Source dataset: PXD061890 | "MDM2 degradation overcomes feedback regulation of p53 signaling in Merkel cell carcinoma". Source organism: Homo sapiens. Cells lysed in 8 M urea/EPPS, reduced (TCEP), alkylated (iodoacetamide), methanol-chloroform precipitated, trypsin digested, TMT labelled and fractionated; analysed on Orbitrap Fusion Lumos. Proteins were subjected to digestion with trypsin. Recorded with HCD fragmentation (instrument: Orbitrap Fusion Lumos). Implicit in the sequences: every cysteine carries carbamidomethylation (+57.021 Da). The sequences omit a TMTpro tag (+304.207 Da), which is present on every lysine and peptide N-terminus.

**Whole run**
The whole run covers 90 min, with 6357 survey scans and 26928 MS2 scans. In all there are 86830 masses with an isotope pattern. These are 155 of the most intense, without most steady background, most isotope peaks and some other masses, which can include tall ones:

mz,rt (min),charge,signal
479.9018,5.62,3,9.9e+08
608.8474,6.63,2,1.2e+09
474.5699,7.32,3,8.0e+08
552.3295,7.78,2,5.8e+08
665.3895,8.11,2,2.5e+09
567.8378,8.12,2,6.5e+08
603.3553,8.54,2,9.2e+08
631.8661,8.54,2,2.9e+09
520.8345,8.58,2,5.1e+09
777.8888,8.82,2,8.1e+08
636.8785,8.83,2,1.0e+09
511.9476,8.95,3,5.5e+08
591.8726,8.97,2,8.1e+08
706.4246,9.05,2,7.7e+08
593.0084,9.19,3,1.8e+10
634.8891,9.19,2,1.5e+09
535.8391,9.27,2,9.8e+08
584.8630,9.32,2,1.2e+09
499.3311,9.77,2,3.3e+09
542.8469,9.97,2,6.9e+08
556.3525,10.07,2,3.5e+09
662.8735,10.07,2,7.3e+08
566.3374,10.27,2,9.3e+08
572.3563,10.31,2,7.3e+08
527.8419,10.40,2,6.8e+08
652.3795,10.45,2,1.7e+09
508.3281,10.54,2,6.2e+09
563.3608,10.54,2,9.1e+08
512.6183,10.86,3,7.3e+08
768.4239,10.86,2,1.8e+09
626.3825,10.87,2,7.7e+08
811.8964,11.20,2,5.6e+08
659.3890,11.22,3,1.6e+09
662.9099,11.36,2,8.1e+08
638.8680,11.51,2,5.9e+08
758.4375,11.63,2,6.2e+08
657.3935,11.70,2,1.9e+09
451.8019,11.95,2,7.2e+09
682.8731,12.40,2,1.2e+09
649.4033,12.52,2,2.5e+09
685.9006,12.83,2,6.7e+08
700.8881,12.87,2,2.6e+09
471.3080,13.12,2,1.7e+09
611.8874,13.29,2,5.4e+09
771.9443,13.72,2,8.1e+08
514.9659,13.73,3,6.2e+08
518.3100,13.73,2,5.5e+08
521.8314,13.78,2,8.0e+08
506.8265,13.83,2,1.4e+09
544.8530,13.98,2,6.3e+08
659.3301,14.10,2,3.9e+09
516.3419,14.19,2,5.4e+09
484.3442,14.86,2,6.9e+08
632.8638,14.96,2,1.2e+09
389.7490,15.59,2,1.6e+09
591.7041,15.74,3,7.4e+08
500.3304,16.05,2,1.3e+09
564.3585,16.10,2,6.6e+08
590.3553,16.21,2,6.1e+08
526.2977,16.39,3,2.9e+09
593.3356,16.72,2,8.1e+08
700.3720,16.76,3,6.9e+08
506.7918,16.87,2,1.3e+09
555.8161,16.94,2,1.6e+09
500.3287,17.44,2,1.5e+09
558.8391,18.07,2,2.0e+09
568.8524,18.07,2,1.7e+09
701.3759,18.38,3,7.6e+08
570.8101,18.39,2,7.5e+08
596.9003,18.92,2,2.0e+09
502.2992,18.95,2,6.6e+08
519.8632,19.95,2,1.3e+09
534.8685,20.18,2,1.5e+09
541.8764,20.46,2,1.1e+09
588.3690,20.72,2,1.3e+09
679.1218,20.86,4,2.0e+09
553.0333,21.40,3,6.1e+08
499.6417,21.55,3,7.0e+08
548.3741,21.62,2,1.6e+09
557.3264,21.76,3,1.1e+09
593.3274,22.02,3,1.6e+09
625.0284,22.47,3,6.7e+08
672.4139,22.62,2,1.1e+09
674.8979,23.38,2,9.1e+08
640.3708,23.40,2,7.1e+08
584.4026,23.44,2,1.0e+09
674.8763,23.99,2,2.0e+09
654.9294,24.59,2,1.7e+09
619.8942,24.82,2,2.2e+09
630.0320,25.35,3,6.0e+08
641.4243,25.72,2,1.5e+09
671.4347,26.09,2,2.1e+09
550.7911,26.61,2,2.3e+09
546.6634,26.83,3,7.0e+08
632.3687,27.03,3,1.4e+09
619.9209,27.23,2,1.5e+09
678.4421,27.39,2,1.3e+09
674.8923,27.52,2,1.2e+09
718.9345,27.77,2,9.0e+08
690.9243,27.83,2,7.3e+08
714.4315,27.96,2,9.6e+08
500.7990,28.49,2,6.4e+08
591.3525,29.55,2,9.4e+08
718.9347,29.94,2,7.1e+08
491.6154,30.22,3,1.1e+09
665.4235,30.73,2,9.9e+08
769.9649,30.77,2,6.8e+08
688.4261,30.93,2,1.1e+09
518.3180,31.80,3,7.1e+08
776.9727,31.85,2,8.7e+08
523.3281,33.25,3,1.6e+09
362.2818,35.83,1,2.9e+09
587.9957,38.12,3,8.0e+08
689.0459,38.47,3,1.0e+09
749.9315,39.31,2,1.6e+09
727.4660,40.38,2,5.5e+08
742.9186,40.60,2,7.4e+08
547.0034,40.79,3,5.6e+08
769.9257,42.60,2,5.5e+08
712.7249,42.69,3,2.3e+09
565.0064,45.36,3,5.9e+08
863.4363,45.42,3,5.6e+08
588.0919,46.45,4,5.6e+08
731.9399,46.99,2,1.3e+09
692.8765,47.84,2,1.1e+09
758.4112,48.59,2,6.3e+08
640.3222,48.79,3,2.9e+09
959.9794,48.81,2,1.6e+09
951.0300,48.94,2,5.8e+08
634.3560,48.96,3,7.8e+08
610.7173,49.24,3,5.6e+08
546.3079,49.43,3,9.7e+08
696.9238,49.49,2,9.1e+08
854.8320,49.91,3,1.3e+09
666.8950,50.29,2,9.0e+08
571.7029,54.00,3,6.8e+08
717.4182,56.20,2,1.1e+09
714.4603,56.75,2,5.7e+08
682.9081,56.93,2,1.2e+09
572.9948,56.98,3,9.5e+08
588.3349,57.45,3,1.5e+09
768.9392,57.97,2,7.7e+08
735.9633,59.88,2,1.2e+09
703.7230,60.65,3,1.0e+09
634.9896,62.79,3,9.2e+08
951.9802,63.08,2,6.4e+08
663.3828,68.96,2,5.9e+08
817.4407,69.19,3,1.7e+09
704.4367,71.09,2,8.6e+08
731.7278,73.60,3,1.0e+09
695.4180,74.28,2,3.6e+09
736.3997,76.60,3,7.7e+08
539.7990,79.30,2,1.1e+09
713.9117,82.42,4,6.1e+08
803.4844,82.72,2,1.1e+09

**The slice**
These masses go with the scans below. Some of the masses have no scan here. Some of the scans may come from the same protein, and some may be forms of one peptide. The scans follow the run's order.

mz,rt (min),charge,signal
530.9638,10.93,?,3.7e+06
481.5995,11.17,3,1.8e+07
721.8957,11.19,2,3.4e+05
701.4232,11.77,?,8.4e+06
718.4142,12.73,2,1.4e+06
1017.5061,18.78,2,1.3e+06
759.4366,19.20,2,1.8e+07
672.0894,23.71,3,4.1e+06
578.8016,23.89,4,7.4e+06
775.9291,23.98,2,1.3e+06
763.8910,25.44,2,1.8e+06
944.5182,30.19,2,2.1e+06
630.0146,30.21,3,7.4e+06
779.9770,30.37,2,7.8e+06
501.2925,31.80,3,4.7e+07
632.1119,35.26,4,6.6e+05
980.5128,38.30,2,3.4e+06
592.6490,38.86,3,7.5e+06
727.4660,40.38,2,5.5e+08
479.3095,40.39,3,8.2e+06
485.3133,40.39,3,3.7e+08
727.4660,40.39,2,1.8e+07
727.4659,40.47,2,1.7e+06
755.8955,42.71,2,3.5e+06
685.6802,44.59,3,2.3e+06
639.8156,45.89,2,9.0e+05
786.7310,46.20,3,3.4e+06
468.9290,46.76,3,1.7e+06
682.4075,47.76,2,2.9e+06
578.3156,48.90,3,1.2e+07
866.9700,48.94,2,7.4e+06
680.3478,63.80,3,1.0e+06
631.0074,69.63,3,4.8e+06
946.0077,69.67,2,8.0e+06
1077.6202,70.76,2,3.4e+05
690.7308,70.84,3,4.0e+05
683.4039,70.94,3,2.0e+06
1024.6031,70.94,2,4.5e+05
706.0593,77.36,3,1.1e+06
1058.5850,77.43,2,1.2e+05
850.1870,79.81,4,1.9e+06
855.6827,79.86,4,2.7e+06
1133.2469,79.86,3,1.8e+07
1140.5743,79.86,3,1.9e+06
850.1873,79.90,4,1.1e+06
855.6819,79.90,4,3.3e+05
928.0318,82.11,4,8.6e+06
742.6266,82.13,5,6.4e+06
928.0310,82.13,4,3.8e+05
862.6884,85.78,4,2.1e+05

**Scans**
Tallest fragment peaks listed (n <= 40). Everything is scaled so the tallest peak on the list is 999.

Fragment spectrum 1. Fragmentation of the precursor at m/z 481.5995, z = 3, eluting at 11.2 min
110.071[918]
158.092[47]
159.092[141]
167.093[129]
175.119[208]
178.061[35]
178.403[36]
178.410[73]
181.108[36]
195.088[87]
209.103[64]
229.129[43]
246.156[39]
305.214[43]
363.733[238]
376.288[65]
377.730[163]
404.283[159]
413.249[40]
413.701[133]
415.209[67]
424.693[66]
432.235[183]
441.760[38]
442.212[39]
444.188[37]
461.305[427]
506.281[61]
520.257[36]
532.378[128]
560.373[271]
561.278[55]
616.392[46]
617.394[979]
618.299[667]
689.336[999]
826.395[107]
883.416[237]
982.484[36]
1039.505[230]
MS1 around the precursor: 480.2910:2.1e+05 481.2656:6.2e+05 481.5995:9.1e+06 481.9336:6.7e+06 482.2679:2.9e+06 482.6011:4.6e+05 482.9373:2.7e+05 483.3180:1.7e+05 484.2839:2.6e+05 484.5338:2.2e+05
Likeliest peptide: VGVGHAGEWAR (almost certain)
Fragment annotation:
110.07	imm(H)
158.09	y_1-NH3
159.09	imm(W)
167.09	GH-CO internal
175.12	y_1
181.11	HA-CO internal
195.09	GH internal
209.10	HA internal
229.13	y_2-NH3
246.16	y_2
305.21	intact tag
376.29	a_1
377.73	b_5++
404.28	b_1
413.25	b_6++
413.70	y_7++
415.21	y_3-NH3
432.24	y_3
441.76	b_7++
442.21	y_8++
444.19	AGEW internal
461.31	b_2
506.28	b_8++
520.26	y_10++
532.38	a_3
560.37	b_3
561.28	y_4
617.39	b_4
618.30	y_5
689.34	y_6
826.40	y_7
883.42	y_8
982.48	y_9
1039.51	y_10

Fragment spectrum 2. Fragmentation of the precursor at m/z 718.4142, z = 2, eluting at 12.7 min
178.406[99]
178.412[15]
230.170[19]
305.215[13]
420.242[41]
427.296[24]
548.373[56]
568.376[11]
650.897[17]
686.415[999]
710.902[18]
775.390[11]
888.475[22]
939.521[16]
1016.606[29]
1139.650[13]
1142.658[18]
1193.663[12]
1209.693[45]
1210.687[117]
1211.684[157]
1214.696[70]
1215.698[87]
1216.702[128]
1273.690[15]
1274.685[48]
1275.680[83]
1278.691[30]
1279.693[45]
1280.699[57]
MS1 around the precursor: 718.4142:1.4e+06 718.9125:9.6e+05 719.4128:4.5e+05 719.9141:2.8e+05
Likeliest peptide: no reliable match

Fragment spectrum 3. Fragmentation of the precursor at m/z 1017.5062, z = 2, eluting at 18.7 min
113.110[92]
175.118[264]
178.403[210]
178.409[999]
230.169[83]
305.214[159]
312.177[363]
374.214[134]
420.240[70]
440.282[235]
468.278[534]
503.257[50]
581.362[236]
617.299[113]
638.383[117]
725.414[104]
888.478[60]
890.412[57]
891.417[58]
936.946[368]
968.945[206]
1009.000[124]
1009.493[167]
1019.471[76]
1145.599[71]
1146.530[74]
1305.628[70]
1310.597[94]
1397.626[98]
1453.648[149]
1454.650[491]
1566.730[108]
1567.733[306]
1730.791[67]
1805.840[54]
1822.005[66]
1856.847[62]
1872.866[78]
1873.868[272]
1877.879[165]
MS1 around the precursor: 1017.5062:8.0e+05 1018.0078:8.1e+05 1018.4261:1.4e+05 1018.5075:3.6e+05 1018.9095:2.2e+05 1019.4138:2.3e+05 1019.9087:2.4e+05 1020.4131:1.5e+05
Likeliest peptide: YIGSYQQCINEAQR (almost certain)
Fragment annotation:
175.12	y_1
305.21	intact tag
374.21	y_3
440.28	a_1
468.28	b_1
503.26	y_4
581.36	b_2
617.30	y_5
638.38	b_3
725.41	b_4
888.48	b_5
890.41	y_7
891.42	y_7 M+1
1009.00	precursor-NH3++
1009.49	precursor-NH3++ M+1
1146.53	y_9
1453.65	y_12
1566.73	y_13

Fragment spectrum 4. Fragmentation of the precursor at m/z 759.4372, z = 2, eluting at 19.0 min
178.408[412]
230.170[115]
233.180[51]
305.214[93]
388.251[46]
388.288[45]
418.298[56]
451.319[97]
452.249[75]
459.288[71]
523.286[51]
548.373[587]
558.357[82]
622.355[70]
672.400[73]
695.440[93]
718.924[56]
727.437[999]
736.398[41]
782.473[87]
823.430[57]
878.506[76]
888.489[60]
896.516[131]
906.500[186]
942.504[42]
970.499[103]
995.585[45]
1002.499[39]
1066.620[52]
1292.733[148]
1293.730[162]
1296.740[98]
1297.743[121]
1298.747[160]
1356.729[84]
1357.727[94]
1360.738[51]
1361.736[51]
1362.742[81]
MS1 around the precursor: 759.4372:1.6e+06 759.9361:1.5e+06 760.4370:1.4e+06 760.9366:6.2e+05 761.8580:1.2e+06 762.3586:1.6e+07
Likeliest peptide: M(ox)AVNSFPK (almost certain)
Fragment annotation:
305.21	intact tag
451.32	y_1
452.25	b_1
459.29	b_2-CH4SO
523.29	b_2
548.37	y_2
558.36	b_3-CH4SO
622.36	b_3
672.40	b_4-CH4SO
695.44	y_3
727.44	precursor-CH4SO++
736.40	b_4
782.47	y_4
823.43	b_5
878.51	y_5-H2O
896.52	y_5
906.50	b_6-CH4SO
942.50	a_6
970.50	b_6
995.59	y_6
1066.62	y_7

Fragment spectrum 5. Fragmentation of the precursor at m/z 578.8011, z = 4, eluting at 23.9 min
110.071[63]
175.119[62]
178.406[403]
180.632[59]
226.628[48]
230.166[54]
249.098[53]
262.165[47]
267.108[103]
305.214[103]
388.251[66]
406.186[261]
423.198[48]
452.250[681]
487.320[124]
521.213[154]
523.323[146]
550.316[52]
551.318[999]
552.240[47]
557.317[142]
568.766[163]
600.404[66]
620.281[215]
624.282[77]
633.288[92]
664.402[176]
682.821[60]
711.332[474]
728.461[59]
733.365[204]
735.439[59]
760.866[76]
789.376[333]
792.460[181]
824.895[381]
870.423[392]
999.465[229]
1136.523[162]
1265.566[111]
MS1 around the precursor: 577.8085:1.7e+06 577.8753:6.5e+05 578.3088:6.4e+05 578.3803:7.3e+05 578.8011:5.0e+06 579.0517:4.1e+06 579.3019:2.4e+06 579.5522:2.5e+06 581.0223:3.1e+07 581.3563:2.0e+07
Likeliest peptide: M(ox)VLAGVGVEHEHLVDCAR (almost certain)
Fragment annotation:
110.07	imm(H)
175.12	y_1
249.10	EH-H2O internal
267.11	EH internal
305.21	intact tag
406.19	y_3
423.20	GVEH internal
452.25	b_1
487.32	b_2-CH4SO
521.21	y_4
523.32	a_2
551.32	b_2
568.77	y_9++
600.40	b_3-CH4SO
620.28	y_5
624.28	y_10-H2O++
633.29	y_10++
664.40	b_3
682.82	y_11++
711.33	y_12++
728.46	b_5-CH4SO
733.37	y_6
735.44	b_4
760.87	y_13++
789.38	y_14++
792.46	b_5
824.90	y_15++
870.42	y_7
999.47	y_8
1136.52	y_9
1265.57	y_10

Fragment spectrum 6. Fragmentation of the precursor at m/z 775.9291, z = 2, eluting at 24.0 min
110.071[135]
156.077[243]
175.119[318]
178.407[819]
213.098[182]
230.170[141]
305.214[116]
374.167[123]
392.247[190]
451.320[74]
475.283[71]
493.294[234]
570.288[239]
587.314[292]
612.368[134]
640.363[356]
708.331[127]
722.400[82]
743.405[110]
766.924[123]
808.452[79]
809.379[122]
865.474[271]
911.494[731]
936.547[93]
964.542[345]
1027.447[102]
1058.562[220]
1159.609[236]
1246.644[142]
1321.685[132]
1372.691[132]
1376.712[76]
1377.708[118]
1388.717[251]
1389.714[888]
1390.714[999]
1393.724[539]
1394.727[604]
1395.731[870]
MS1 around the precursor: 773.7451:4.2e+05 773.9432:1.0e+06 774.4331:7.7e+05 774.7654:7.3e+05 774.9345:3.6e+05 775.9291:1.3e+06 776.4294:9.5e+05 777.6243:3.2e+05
Likeliest peptide: STFPAGVPVSER (almost certain)
Fragment annotation:
175.12	y_1
305.21	intact tag
374.17	y_3-NH3
392.25	b_1
475.28	b_2-H2O
493.29	b_2
570.29	y_5-NH3
587.31	y_5
612.37	a_3
640.36	b_3
743.41	y_7
766.92	precursor-H2O++
808.45	b_5
865.47	b_6
911.49	y_9
936.55	a_7
964.54	b_7
1058.56	y_10
1159.61	y_11

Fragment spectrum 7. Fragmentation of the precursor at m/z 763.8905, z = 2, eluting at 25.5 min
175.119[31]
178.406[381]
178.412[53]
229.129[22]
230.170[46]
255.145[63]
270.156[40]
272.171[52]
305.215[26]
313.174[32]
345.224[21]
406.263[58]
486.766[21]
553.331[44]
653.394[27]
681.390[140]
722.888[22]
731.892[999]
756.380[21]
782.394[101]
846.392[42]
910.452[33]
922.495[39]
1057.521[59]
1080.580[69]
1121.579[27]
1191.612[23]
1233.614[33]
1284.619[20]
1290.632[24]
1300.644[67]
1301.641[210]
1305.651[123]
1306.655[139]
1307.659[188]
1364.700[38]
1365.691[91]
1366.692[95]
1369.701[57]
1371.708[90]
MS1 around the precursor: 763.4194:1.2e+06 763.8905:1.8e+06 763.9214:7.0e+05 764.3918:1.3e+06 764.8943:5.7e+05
Likeliest peptide: TFQPGSWM(ox)PR (highly likely)
Fragment annotation:
175.12	y_1
255.15	y_2-NH3
272.17	y_2
305.22	intact tag
406.26	b_1
553.33	b_2
653.39	a_3
681.39	b_3
731.89	precursor-CH4SO++
782.39	y_7-CH4SO
846.39	y_7
910.45	y_8-CH4SO
922.50	b_6
1057.52	y_9-CH4SO
1191.61	b_8-CH4SO

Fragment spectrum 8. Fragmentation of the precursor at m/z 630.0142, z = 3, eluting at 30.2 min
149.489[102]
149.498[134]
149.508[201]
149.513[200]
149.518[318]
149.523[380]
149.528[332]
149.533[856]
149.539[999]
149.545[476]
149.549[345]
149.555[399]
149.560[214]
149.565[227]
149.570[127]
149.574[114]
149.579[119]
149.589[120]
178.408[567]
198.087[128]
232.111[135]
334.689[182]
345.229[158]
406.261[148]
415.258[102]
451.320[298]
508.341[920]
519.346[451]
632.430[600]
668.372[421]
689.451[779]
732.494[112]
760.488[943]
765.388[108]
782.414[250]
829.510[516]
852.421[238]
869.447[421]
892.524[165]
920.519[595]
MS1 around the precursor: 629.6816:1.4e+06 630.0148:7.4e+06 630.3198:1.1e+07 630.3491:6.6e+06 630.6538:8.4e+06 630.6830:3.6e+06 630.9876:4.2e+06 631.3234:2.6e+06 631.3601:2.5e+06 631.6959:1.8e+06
Likeliest peptide: TLLGACVSNCGK (almost certain)
Fragment annotation:
334.69	y_3++
406.26	b_1
451.32	y_1
508.34	y_2
519.35	b_2
632.43	b_3
668.37	y_3
689.45	b_4
732.49	a_5
760.49	b_5
765.39	y_4-NH3
782.41	y_4
852.42	y_5-NH3
869.45	y_5
892.52	a_6
920.52	b_6

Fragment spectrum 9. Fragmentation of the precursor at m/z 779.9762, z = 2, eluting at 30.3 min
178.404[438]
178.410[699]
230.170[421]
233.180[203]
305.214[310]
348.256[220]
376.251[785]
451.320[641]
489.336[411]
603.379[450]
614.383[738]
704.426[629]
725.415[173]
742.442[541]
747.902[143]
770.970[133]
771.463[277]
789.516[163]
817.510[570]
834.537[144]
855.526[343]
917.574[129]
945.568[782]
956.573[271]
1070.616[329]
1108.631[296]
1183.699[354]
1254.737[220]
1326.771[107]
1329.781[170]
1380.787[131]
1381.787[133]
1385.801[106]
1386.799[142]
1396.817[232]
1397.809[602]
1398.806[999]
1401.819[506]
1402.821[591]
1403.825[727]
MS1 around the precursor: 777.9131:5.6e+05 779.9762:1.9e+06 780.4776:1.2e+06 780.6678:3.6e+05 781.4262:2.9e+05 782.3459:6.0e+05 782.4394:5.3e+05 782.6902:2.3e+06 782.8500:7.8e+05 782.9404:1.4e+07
Likeliest peptide: ALNTLQYK (almost certain)
Fragment annotation:
305.21	intact tag
348.26	a_1
376.25	b_1
451.32	y_1
489.34	b_2
603.38	b_3
614.38	y_2
704.43	b_4
725.42	y_3-NH3
742.44	y_3
770.97	precursor-H2O++
771.46	precursor-NH3++
789.52	a_5
817.51	b_5
855.53	y_4
917.57	a_6
945.57	b_6
956.57	y_5
1070.62	y_6
1108.63	b_7
1183.70	y_7

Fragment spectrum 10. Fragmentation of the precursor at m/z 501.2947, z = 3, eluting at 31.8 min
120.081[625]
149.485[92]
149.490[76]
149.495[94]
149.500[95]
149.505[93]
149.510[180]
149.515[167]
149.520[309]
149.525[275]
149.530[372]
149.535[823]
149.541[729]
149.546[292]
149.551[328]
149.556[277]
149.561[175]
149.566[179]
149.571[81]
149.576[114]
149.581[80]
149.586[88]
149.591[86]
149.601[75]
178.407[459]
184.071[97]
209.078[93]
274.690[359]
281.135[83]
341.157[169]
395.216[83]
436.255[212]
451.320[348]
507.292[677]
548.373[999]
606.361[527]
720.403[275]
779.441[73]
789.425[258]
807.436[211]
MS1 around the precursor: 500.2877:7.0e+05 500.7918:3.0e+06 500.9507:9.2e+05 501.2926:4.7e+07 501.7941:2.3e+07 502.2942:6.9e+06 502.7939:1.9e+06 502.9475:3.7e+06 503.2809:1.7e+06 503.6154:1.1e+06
Against scan 4, the neutral mass is about 16.00 Da lighter. Recurring here: scan 4's y_1 and y_2. Moved by the same mass: that scan's b_1 to 436.26, b_2 to 507.29, b_3 to 606.36, b_4 to 720.40, b_5 to 807.44.
Likeliest peptide: MAVNSFPK (almost certain)
Fragment annotation:
120.08	imm(F)
274.69	y_2++
436.26	b_1
451.32	y_1
507.29	b_2
548.37	y_2
606.36	b_3
720.40	b_4
779.44	a_5
789.43	b_5-H2O
807.44	b_5

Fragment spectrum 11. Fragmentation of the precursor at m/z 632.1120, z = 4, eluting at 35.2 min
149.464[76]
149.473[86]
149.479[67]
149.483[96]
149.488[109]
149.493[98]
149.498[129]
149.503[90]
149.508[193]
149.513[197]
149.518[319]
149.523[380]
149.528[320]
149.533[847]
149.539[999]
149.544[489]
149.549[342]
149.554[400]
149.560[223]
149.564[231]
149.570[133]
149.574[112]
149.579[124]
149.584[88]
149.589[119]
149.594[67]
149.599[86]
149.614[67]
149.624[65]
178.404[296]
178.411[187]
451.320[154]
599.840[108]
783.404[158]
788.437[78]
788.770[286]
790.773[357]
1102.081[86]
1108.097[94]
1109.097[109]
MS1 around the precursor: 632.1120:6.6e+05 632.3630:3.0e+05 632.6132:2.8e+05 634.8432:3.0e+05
Likeliest peptide: VKEEESLENISSVK and a sodium ion in place of a proton (+21.982 Da), position not fixed by the fragments (about even)
Fragment annotation:
451.32	y_1
599.84	y_8-NH3++

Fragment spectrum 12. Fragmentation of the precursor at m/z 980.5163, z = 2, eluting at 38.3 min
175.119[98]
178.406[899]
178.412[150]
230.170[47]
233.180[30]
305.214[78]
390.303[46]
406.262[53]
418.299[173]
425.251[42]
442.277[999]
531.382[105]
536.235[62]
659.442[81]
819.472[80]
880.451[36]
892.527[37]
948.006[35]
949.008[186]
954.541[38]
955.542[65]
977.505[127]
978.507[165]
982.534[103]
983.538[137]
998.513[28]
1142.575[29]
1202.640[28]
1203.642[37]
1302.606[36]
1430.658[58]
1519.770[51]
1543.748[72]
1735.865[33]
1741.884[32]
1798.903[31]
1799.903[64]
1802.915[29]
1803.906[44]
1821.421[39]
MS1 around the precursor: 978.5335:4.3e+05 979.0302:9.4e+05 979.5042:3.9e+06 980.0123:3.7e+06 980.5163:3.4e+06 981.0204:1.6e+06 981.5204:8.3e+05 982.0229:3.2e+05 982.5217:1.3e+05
Likeliest peptide: LLQCYPPPEDPAVR as its M+1 isotope (more likely than not)
Fragment annotation:
175.12	y_1
305.21	intact tag
390.30	a_1
418.30	b_1
425.25	y_4-NH3
442.28	y_4
531.38	b_2
536.24	PPPED internal
659.44	b_3
819.47	b_4
880.45	y_8
954.54	a_5
955.54	a_5 M+1
977.51	y_9
978.51	y_9 M+1
982.53	b_5
983.54	b_5 M+1

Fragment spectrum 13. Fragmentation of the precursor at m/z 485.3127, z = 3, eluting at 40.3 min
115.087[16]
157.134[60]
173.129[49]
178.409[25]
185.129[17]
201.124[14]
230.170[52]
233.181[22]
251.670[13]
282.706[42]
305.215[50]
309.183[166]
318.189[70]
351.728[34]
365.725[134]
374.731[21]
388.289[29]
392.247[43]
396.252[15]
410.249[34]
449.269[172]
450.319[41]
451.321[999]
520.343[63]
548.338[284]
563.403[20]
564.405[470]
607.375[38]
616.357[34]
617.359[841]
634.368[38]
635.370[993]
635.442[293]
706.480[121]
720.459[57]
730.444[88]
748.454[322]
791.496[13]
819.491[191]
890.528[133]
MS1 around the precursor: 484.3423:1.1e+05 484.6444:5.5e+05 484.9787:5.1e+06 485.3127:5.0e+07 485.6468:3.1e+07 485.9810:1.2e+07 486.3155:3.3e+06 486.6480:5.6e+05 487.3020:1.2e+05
Likeliest peptide: SGVSLAALK (almost certain)
Fragment annotation:
157.13	LA-CO internal
173.13	SL-CO internal
185.13	LA internal
201.12	SL internal
282.71	y_2++
305.22	intact tag
392.25	b_1
449.27	b_2
451.32	y_1
520.34	a_3
548.34	b_3
564.41	y_2
607.38	a_4
617.36	b_4-H2O
635.37	b_4
635.44	y_3
706.48	y_4
720.46	a_5
730.44	b_5-H2O
748.45	b_5
791.50	a_6
819.49	b_6
890.53	b_7

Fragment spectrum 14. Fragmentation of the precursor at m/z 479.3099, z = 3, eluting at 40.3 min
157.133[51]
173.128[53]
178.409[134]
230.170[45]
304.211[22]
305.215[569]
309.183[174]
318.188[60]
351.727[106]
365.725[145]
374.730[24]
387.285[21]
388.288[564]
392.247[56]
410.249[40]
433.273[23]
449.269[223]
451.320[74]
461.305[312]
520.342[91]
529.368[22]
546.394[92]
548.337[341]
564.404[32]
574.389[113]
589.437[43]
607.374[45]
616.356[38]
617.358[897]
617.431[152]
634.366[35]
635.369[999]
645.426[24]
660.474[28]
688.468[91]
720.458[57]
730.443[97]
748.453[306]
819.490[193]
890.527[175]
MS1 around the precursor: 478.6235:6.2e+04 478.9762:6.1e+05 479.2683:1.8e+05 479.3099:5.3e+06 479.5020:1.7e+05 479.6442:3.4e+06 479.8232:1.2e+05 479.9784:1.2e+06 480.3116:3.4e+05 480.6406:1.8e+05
Likeliest peptide: no reliable match

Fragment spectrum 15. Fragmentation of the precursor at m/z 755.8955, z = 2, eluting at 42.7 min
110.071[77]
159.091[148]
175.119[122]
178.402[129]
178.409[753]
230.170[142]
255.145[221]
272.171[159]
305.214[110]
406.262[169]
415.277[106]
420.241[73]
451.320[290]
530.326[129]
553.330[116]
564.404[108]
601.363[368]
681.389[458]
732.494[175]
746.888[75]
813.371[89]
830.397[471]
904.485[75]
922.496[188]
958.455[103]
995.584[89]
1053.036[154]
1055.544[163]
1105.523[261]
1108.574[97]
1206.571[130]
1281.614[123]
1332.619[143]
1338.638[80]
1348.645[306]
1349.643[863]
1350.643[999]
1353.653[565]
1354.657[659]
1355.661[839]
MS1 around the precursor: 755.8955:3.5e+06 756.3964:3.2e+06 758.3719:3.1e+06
Against scan 7, this peptide measures about 15.99 Da lighter. The peaks in common include that scan's b_1, b_2, b_3, b_6, y_1 and y_2. Moved by the same mass: scan 7's y_7 to 830.40.
Likeliest peptide: TFQPGSWMPR (almost certain)
Fragment annotation:
159.09	imm(W)
175.12	y_1
255.15	y_2-NH3
272.17	y_2
305.21	intact tag
406.26	b_1
553.33	b_2
681.39	b_3
746.89	precursor-H2O++
813.37	y_7-NH3
830.40	y_7
904.49	b_6-H2O
922.50	b_6
958.46	y_8
1105.52	y_9
1108.57	b_7

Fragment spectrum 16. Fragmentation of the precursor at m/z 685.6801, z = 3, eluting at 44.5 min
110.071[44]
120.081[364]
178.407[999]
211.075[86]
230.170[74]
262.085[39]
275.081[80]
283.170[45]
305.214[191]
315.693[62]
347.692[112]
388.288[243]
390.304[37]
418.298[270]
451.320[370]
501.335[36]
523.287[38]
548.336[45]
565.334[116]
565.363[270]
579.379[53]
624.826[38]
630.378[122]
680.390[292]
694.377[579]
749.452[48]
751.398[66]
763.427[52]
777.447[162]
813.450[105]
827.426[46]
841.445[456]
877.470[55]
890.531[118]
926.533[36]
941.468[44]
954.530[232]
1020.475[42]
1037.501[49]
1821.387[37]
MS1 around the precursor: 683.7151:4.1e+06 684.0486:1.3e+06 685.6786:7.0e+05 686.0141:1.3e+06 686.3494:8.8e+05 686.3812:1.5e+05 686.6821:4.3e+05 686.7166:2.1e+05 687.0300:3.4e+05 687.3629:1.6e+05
Likeliest peptide: LM(ox)EFLCNM(ox)DNK (almost certain)
Fragment annotation:
120.08	imm(F)
262.09	NM(ox) internal
275.08	CN internal
305.21	intact tag
390.30	a_1
418.30	b_1
451.32	y_1
501.34	b_2-CH4SO
548.34	y_2-NH3
565.33	b_2
565.36	y_2
630.38	b_3-CH4SO
680.39	y_3
694.38	b_3
763.43	y_4-CH4SO
777.45	b_4-CH4SO
813.45	a_4
827.43	y_4
841.45	b_4
877.47	y_5-CH4SO
890.53	b_5-CH4SO
926.53	a_5
941.47	y_5
954.53	b_5
1037.50	y_6-CH4SO

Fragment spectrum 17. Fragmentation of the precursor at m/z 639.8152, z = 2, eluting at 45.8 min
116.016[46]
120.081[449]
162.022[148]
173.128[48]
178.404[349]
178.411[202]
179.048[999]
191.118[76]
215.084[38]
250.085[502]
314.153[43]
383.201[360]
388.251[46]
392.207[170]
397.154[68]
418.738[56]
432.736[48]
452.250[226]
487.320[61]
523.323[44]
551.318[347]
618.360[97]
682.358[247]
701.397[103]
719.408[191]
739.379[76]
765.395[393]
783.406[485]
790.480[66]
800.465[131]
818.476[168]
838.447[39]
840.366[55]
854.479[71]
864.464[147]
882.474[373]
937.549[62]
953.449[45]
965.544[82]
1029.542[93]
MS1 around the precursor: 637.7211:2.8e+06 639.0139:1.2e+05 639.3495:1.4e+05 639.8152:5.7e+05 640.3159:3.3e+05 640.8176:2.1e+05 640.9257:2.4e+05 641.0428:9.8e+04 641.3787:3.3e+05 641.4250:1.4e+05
Likeliest peptide: M(ox)VMTVFAC (almost certain)
Fragment annotation:
120.08	imm(F)
179.05	y_1
250.09	y_2
397.15	y_3
452.25	b_1
487.32	b_2-CH4SO
523.32	a_2
551.32	b_2
618.36	b_3-CH4SO
682.36	b_3
719.41	b_4-CH4SO
765.40	b_4-H2O
783.41	b_4
818.48	b_5-CH4SO
854.48	a_5
864.46	b_5-H2O
882.47	b_5
965.54	b_6-CH4SO
1029.54	b_6

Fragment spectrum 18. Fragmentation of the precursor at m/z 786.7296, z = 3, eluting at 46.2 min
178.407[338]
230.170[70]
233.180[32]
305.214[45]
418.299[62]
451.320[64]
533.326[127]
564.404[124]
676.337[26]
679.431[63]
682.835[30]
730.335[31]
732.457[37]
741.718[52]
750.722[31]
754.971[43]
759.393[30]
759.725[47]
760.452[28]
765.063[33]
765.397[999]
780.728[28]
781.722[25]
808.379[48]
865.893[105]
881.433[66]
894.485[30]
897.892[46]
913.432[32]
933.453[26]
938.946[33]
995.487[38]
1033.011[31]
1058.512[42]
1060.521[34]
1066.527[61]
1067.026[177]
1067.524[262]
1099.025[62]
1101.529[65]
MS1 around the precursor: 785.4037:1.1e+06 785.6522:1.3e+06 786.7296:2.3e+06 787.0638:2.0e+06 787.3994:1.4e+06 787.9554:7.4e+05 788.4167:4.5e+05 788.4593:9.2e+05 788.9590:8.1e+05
Likeliest peptide: IDINM(ox)SGFNETDDLK and a sodium ion in place of a proton (+21.982 Da), position not fixed by the fragments (highly likely)
Fragment annotation:
305.21	intact tag
418.30	b_1
451.32	y_1
533.33	b_2
564.40	y_2
679.43	y_3
682.84	y_9++
732.46	a_4
760.45	b_4
765.40	precursor-CH4SO+++
780.73	precursor-H2O+++
881.43	y_13-CH4SO++
913.43	y_13++

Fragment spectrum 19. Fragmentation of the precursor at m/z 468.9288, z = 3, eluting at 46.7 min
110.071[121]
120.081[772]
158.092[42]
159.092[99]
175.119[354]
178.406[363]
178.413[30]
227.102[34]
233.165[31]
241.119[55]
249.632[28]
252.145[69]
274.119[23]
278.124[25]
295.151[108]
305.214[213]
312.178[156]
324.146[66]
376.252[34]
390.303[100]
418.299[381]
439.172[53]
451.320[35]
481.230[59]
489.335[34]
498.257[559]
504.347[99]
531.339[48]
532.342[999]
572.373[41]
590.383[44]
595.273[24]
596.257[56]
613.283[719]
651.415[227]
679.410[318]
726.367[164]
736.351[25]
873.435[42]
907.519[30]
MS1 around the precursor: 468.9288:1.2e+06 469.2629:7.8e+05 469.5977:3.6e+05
Likeliest peptide: LNFIDWHR (almost certain)
Fragment annotation:
110.07	imm(H)
120.08	imm(F)
158.09	y_1-NH3
159.09	imm(W)
175.12	y_1
241.12	y_3-NH3++
249.63	y_3++
295.15	y_2-NH3
305.21	intact tag
312.18	y_2
324.15	WH internal
390.30	a_1
418.30	b_1
439.17	DWH internal
481.23	y_3-NH3
498.26	y_3
504.35	a_2
532.34	b_2
595.27	y_4-H2O
596.26	y_4-NH3
613.28	y_4
651.42	a_3
679.41	b_3
726.37	y_5
873.44	y_6
907.52	b_5

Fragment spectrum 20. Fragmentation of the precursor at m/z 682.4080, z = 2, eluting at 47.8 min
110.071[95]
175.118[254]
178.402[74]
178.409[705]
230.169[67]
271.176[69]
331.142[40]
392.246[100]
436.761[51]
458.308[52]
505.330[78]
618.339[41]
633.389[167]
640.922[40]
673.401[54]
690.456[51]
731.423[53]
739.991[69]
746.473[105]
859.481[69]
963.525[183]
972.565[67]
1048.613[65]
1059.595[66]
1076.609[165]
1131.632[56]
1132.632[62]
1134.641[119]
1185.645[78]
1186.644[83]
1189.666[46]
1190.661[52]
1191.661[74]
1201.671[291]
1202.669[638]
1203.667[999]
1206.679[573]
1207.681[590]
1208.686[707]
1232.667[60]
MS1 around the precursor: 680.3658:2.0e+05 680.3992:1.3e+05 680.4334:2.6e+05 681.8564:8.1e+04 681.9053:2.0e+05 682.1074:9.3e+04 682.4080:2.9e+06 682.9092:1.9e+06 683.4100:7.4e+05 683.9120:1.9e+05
Likeliest peptide: SIQLCGLIR (almost certain)
Fragment annotation:
175.12	y_1
271.18	y_2-NH3
331.14	LCG internal
392.25	b_1
458.31	y_4
505.33	b_2
618.34	y_5
633.39	b_3
673.40	precursor-H2O++
731.42	y_6
746.47	b_4
859.48	y_7
963.53	b_6
972.57	y_8
1048.61	a_7
1076.61	b_7

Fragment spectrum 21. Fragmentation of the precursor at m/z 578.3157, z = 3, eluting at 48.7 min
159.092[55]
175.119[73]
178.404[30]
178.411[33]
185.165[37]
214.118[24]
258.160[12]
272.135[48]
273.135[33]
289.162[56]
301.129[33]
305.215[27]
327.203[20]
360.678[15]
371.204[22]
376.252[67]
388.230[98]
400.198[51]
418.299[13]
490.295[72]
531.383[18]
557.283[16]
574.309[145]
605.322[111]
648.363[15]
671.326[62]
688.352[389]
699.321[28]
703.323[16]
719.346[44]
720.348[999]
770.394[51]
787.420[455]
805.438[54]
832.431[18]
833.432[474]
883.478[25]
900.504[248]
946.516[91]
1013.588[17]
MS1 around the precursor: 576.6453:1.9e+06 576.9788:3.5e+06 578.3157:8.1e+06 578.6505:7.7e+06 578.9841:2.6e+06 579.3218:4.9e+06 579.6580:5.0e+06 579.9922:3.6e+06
Likeliest peptide: ANDDIIVNWVNR (almost certain)
Fragment annotation:
159.09	imm(W)
175.12	y_1
214.12	VN internal
272.14	y_2-NH3
273.14	NW-CO internal
289.16	y_2
301.13	NW internal
305.22	intact tag
327.20	IVN internal
371.20	y_3-NH3
376.25	b_1
388.23	y_3
400.20	VNW internal
490.30	b_2
557.28	y_4-NH3
574.31	y_4
605.32	b_3
671.33	y_5-NH3
688.35	y_5
703.32	b_4-NH3
720.35	b_4
770.39	y_6-NH3
787.42	y_6
805.44	a_5
833.43	b_5
883.48	y_7-NH3
900.50	y_7
946.52	b_6
1013.59	y_8

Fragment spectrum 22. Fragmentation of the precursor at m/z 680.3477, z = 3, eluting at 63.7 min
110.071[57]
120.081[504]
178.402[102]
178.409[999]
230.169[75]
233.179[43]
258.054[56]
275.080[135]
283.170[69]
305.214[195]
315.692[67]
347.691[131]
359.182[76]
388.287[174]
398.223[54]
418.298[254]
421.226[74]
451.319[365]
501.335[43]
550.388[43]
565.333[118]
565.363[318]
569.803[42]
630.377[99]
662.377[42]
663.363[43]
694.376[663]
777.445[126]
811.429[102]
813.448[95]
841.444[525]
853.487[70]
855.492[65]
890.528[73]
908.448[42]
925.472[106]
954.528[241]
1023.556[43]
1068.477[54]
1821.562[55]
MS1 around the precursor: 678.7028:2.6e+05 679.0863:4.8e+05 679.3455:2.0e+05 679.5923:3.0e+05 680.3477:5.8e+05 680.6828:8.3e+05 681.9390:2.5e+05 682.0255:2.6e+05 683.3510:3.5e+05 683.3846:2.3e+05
Against scan 16, the neutral mass is about 16.00 Da lighter. Recurring here: that scan's b_1, b_2, b_3, b_4, b_5, y_1 and y_2. Moved by the same mass: scan 16's y_4 to 811.43, y_5 to 925.47.
Likeliest peptide: LM(ox)EFLCNMDNK (almost certain)
Fragment annotation:
120.08	imm(F)
275.08	CN internal
305.21	intact tag
418.30	b_1
451.32	y_1
501.34	b_2-CH4SO
565.33	b_2
565.36	y_2
630.38	b_3-CH4SO
662.38	y_3-H2O
663.36	y_3-NH3
694.38	b_3
777.45	b_4-CH4SO
811.43	y_4
813.45	a_4
841.44	b_4
890.53	b_5-CH4SO
908.45	y_5-NH3
925.47	y_5
954.53	b_5
1068.48	y_6-NH3

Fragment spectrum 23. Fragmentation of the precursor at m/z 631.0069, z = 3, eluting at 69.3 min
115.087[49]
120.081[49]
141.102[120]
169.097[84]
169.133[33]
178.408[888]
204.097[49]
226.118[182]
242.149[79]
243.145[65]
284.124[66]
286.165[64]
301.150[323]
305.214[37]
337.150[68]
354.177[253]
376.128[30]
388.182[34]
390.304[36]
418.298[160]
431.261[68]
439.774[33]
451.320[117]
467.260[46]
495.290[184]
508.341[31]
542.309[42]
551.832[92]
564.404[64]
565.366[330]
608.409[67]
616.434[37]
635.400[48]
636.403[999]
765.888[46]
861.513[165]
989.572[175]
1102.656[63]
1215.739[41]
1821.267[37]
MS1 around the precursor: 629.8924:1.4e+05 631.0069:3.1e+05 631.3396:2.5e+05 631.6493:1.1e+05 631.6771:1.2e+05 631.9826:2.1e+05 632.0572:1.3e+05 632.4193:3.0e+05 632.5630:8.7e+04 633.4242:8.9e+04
Likeliest peptide: LFAPQQILQCSPAN (almost certain)
Fragment annotation:
120.08	imm(F)
141.10	AP-CO internal
169.10	AP internal
204.10	y_2
226.12	PQ internal
242.15	QI internal
284.12	y_3-NH3
301.15	y_3
305.21	intact tag
354.18	PQQ internal
376.13	QCS internal
388.18	y_4
390.30	a_1
418.30	b_1
467.26	PQQI internal
565.37	b_2
608.41	a_3
636.40	b_3
861.51	b_5
989.57	b_6
1102.66	b_7
1215.74	b_8

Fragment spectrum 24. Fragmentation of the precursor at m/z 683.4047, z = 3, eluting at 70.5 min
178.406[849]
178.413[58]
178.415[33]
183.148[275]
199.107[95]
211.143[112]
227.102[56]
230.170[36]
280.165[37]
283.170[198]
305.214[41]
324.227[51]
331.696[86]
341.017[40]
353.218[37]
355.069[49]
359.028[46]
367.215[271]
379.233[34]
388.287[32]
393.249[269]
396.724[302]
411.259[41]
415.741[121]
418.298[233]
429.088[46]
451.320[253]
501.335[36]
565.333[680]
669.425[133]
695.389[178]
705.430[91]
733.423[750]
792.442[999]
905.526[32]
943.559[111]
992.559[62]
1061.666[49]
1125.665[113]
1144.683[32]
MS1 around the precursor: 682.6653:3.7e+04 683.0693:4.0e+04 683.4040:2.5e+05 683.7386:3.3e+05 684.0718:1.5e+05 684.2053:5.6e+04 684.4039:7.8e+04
Likeliest peptide: LM(ox)PAPLLSLPEDK (almost certain)
Fragment annotation:
183.15	PL-CO internal
199.11	PE-CO internal
211.14	PL internal
227.10	PE internal
305.21	intact tag
324.23	PLL internal
379.23	PAPL internal
396.72	y_4++
411.26	PLLS internal
418.30	b_1
451.32	y_1
501.34	b_2-CH4SO
565.33	b_2
669.43	b_4-CH4SO
695.39	y_3
705.43	a_4
733.42	b_4
792.44	y_4
905.53	y_5
943.56	b_6
992.56	y_6
1125.67	b_8-H2O

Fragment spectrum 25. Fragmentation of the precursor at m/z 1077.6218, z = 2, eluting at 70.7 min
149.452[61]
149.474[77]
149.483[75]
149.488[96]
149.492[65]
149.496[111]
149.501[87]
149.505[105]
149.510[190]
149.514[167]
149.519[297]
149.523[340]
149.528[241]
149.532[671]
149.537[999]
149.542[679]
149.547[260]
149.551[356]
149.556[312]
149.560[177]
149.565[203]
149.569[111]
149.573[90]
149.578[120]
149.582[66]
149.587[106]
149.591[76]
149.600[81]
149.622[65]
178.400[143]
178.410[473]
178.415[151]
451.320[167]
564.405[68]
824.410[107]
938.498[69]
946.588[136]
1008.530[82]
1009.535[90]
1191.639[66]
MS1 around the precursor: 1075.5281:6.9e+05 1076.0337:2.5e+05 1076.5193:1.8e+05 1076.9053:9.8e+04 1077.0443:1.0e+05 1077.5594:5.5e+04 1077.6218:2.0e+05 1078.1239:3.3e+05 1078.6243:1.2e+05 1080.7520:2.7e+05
Likeliest peptide: EENFIASIGPEVIK (more likely than not)
Fragment annotation:
451.32	y_1
564.41	y_2
824.41	b_4
946.59	y_6
1008.53	b_6
1009.54	b_6 M+1

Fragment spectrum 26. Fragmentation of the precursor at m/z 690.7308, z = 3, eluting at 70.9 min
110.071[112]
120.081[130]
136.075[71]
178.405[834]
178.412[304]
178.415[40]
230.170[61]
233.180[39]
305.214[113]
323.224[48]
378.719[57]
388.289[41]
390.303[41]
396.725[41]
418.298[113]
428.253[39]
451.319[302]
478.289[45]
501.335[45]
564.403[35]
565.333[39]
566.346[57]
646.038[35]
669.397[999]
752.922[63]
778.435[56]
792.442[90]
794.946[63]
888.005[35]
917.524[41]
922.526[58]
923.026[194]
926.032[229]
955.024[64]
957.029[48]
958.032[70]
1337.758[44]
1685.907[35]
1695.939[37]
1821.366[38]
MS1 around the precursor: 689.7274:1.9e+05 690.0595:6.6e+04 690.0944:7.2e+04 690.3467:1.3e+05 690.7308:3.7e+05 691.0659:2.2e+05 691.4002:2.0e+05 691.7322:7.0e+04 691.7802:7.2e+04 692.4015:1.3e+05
Likeliest peptide: unidentified

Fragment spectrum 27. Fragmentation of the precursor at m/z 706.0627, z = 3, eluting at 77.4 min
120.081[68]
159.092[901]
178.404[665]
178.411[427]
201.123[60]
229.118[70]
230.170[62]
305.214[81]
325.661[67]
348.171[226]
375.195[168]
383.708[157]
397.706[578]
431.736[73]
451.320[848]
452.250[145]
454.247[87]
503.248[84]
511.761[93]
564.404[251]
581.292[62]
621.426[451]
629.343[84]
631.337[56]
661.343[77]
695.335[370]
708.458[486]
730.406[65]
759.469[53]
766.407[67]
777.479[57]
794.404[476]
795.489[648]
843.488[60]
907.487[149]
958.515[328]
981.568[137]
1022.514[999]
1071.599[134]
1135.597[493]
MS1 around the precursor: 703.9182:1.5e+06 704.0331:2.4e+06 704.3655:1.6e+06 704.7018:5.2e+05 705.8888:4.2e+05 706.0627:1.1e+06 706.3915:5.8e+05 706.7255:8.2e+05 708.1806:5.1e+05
Likeliest peptide: M(ox)ENVLDLWSSGLK (highly likely)
Fragment annotation:
159.09	imm(W)
201.12	LD-CO internal
229.12	LD internal
305.21	intact tag
451.32	y_1
452.25	b_1
564.40	y_2
581.29	b_2
621.43	y_3
631.34	b_3-CH4SO
695.34	b_3
708.46	y_4
730.41	b_4-CH4SO
766.41	a_4
777.48	y_5-H2O
794.40	b_4
795.49	y_5
843.49	b_5-CH4SO
907.49	b_5
958.52	b_6-CH4SO
981.57	y_6
1022.51	b_6
1071.60	b_7-CH4SO
1135.60	b_7

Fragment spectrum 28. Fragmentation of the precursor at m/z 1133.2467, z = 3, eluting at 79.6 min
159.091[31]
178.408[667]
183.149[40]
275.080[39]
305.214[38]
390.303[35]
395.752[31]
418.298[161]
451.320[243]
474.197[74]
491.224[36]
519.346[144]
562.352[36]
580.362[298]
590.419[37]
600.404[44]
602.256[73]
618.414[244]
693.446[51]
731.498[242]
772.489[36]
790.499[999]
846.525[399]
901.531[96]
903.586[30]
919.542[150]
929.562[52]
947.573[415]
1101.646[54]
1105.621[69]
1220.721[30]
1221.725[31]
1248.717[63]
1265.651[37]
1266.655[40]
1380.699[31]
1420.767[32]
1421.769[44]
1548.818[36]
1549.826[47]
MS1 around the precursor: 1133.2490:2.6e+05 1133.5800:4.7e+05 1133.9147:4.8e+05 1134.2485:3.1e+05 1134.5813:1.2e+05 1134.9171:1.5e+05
Likeliest peptide: LTVIDTPGFGDQINNENCWEPIEK (almost certain)
Fragment annotation:
159.09	imm(W)
275.08	NC internal
305.21	intact tag
390.30	a_1
395.75	y_4++
418.30	b_1
451.32	y_1
474.20	PGFGD internal
519.35	b_2
562.35	y_2-H2O
580.36	y_2
590.42	a_3
600.40	b_3-H2O
602.26	PGFGDQ internal
618.41	b_3
693.45	y_3
731.50	b_4
772.49	y_4-H2O
790.50	y_4
846.53	b_5
901.53	y_5-H2O
919.54	y_5
929.56	b_6-H2O
947.57	b_6
1101.65	b_8
1105.62	y_6
1220.72	a_9
1221.73	a_9 M+1
1248.72	b_9
1265.65	y_7
1266.66	y_7 M+1
1420.77	b_11
1421.77	b_11 M+1
1548.82	b_12
1549.83	b_12 M+1

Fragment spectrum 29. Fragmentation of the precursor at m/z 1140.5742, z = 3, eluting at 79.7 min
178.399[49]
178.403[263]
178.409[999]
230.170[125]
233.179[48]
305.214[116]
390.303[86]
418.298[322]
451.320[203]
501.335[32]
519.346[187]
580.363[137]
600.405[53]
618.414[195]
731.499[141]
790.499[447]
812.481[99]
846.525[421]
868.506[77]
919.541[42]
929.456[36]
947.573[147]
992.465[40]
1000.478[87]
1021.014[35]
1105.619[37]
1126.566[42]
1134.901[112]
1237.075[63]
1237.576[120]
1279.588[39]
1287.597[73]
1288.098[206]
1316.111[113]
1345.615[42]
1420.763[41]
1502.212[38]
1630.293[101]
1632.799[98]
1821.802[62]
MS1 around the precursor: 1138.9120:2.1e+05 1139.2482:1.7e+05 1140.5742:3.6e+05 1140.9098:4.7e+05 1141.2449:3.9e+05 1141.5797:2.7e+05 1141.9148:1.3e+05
Against scan 28, this peptide measures about 21.98 Da heavier. Shared peaks include that scan's b_5, b_6, b_11, y_1, y_2, y_4, y_5 and y_6.
Likeliest peptide: LTVIDTPGFGDQINNENCWEPIEK, carrying a sodium ion in place of a proton (+21.982 Da) at an undetermined site (highly likely)
Fragment annotation:
305.21	intact tag
390.30	a_1
418.30	b_1
451.32	y_1
501.34	b_2-H2O
519.35	b_2
580.36	y_2
600.41	b_3-H2O
618.41	b_3
731.50	b_4
790.50	y_4
846.53	b_5
919.54	y_5
947.57	b_6
1000.48	y_13++
1105.62	y_6
1134.90	precursor-NH3+++
1237.08	y_18++
1237.58	y_18++ M+1
1287.60	y_19++
1288.10	y_19++ M+1
1420.76	b_11

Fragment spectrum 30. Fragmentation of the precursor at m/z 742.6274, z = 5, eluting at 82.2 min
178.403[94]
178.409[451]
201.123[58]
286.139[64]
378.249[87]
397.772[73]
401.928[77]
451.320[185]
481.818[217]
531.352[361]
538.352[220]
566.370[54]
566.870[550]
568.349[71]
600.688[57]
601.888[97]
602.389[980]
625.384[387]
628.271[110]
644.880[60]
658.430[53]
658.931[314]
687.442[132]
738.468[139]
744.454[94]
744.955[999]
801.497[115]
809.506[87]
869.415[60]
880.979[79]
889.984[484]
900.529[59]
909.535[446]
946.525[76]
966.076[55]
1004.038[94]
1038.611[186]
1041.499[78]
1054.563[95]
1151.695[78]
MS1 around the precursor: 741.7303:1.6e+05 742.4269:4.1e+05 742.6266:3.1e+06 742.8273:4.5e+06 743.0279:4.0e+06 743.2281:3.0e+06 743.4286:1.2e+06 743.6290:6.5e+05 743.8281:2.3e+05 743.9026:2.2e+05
Likeliest peptide: GKPAVAALGDLTDLPTYEHIQTALSSK (almost certain)
Fragment annotation:
201.12	LS internal
286.14	LGD internal
397.77	b_2++
451.32	y_1
481.82	b_4++
531.35	b_5++
538.35	y_2
566.87	b_6++
602.39	b_7++
625.38	y_3
628.27	PTYEH internal
644.88	y_9++
658.93	b_8++
687.44	b_9++
738.47	y_4
744.96	b_10++
801.50	b_11++
809.51	y_5
880.98	y_13-H2O++
889.98	y_13++
900.53	b_13-H2O++
909.54	b_13++
946.53	y_14++
966.08	b_14++
1004.04	y_15++
1038.61	y_7
1054.56	y_16++
1151.70	y_8

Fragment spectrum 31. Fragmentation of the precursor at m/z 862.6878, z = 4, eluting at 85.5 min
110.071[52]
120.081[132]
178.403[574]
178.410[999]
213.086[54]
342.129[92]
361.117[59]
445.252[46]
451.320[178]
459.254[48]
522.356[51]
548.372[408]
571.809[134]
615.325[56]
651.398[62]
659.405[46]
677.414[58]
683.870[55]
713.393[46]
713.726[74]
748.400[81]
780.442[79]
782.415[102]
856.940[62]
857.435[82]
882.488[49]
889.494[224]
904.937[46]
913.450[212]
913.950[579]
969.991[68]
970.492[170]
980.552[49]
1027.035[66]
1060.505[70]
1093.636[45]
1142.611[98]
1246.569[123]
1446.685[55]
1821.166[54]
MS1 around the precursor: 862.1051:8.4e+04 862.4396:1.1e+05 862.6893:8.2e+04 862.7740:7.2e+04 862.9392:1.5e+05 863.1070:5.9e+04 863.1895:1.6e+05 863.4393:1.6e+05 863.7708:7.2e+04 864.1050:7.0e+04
Likeliest peptide: LYYHVLGTDQSEDILCAEFPDEPK (highly likely)
Fragment annotation:
110.07	imm(H)
120.08	imm(F)
342.13	PDE internal
361.12	CAE internal
445.25	y_5++
451.32	y_1
548.37	y_2
659.41	y_3-H2O
677.41	y_3
683.87	b_9++
782.42	b_11-H2O++
889.49	y_5
904.94	b_13-NH3++
913.45	b_13++
969.99	b_14++
980.55	b_5
1093.64	b_6

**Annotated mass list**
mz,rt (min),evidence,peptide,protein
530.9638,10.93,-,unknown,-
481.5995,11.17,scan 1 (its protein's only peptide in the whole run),VGVGHAGEWAR,MPG (rests on one peptide)
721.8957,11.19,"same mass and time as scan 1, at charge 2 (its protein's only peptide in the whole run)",VGVGHAGEWAR,MPG (rests on one peptide)
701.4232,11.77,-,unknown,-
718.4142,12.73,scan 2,unknown,-
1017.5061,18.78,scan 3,YIGSYQQCINEAQR,COPE
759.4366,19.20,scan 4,M(ox)AVNSFPK,WAC
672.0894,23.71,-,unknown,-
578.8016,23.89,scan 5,M(ox)VLAGVGVEHEHLVDCAR,PMPCA
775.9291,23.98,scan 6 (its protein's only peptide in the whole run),STFPAGVPVSER,BIRC2 (or a close relative) (rests on one peptide)
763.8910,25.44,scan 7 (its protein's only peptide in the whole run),TFQPGSWM(ox)PR,NDUFAF2 (rests on one peptide)
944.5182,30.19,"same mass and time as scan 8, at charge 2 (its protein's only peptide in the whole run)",TLLGACVSNCGK,STAM (rests on one peptide)
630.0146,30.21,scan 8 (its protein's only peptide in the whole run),TLLGACVSNCGK,STAM (rests on one peptide)
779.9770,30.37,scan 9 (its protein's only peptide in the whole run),ALNTLQYK,APPL1 (rests on one peptide)
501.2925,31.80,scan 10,MAVNSFPK,WAC
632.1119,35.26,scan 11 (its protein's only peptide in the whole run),"VKEEESLENISSVK plus a sodium ion in place of a proton (+21.982 Da), site not determined (only a guess)","RAB3GAP1, if the peptide is right (rests on one peptide)"
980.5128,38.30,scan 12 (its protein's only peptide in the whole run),LLQCYPPPEDPAVR as its M+1 isotope (uncertain),"AP2A2 (or a close relative), if the peptide is right (rests on one peptide)"
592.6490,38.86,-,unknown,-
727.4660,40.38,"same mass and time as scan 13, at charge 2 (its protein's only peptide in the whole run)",SGVSLAALK,H1-2 (or a close relative) (rests on one peptide)
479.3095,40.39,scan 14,unknown,-
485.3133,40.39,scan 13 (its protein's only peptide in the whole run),SGVSLAALK,H1-2 (or a close relative) (rests on one peptide)
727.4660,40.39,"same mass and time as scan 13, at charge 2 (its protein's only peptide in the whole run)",SGVSLAALK,H1-2 (or a close relative) (rests on one peptide)
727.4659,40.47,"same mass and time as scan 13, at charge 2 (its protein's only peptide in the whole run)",SGVSLAALK,H1-2 (or a close relative) (rests on one peptide)
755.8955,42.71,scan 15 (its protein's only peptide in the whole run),TFQPGSWMPR,NDUFAF2 (rests on one peptide)
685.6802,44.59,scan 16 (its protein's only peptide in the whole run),LM(ox)EFLCNM(ox)DNK,INCENP (rests on one peptide)
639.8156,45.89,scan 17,M(ox)VMTVFAC,PLS3 (or a close relative)
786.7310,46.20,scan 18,IDINM(ox)SGFNETDDLK with a sodium ion in place of a proton (+21.982 Da) (unlocalised),PLS3
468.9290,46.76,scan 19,LNFIDWHR,POC5
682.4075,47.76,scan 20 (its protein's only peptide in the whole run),SIQLCGLIR,ZNRD2 (rests on one peptide)
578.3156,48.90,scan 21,ANDDIIVNWVNR,PLS3
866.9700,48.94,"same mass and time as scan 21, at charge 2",ANDDIIVNWVNR,PLS3
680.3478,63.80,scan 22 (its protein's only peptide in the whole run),LM(ox)EFLCNMDNK,INCENP (rests on one peptide)
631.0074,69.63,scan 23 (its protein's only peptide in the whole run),LFAPQQILQCSPAN,TK1 (rests on one peptide)
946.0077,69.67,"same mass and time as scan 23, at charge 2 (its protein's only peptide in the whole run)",LFAPQQILQCSPAN,TK1 (rests on one peptide)
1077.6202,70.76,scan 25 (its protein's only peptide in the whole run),EENFIASIGPEVIK (uncertain),"MADD (or a close relative), if the peptide is right (rests on one peptide)"
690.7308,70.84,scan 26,unknown,-
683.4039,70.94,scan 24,LM(ox)PAPLLSLPEDK,USP42
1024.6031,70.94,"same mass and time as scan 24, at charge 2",LM(ox)PAPLLSLPEDK,USP42
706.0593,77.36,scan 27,M(ox)ENVLDLWSSGLK,POC5
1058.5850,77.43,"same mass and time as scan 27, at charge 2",M(ox)ENVLDLWSSGLK,POC5
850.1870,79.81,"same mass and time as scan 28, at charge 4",LTVIDTPGFGDQINNENCWEPIEK,SEPTIN3
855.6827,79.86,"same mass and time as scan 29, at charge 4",LTVIDTPGFGDQINNENCWEPIEK + a sodium ion in place of a proton (+21.982 Da) (site open),SEPTIN3
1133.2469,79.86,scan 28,LTVIDTPGFGDQINNENCWEPIEK,SEPTIN3
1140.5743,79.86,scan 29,"LTVIDTPGFGDQINNENCWEPIEK and a sodium ion in place of a proton (+21.982 Da), position not fixed by the fragments",SEPTIN3
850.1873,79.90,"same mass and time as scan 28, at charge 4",LTVIDTPGFGDQINNENCWEPIEK,SEPTIN3
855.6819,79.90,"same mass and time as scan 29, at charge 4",LTVIDTPGFGDQINNENCWEPIEK + a sodium ion in place of a proton (+21.982 Da) (site open),SEPTIN3
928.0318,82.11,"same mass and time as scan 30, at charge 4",GKPAVAALGDLTDLPTYEHIQTALSSK,PMPCA
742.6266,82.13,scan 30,GKPAVAALGDLTDLPTYEHIQTALSSK,PMPCA
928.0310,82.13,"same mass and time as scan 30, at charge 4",GKPAVAALGDLTDLPTYEHIQTALSSK,PMPCA
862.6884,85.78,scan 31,LYYHVLGTDQSEDILCAEFPDEPK,PREP

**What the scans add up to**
- Scans 5 and 30: 2 peptides of Mitochondrial-processing peptidase subunit alpha (PMPCA, Q10713). These scans cover residues 251-268 and 487-513 of its 525 residues.
- Scans 17, 18 and 21: 3 peptides of Plastin-3 (PLS3, P13797). These scans cover residues 321-335, 519-530 and 614-621 of its 630 residues. 1 of the peptides could also come from a close relative.
- Scans 19 and 27: 2 peptides of Centrosomal protein POC5 (POC5, Q8NA72). These scans cover residues 159-171 and 183-190 of its 575 residues.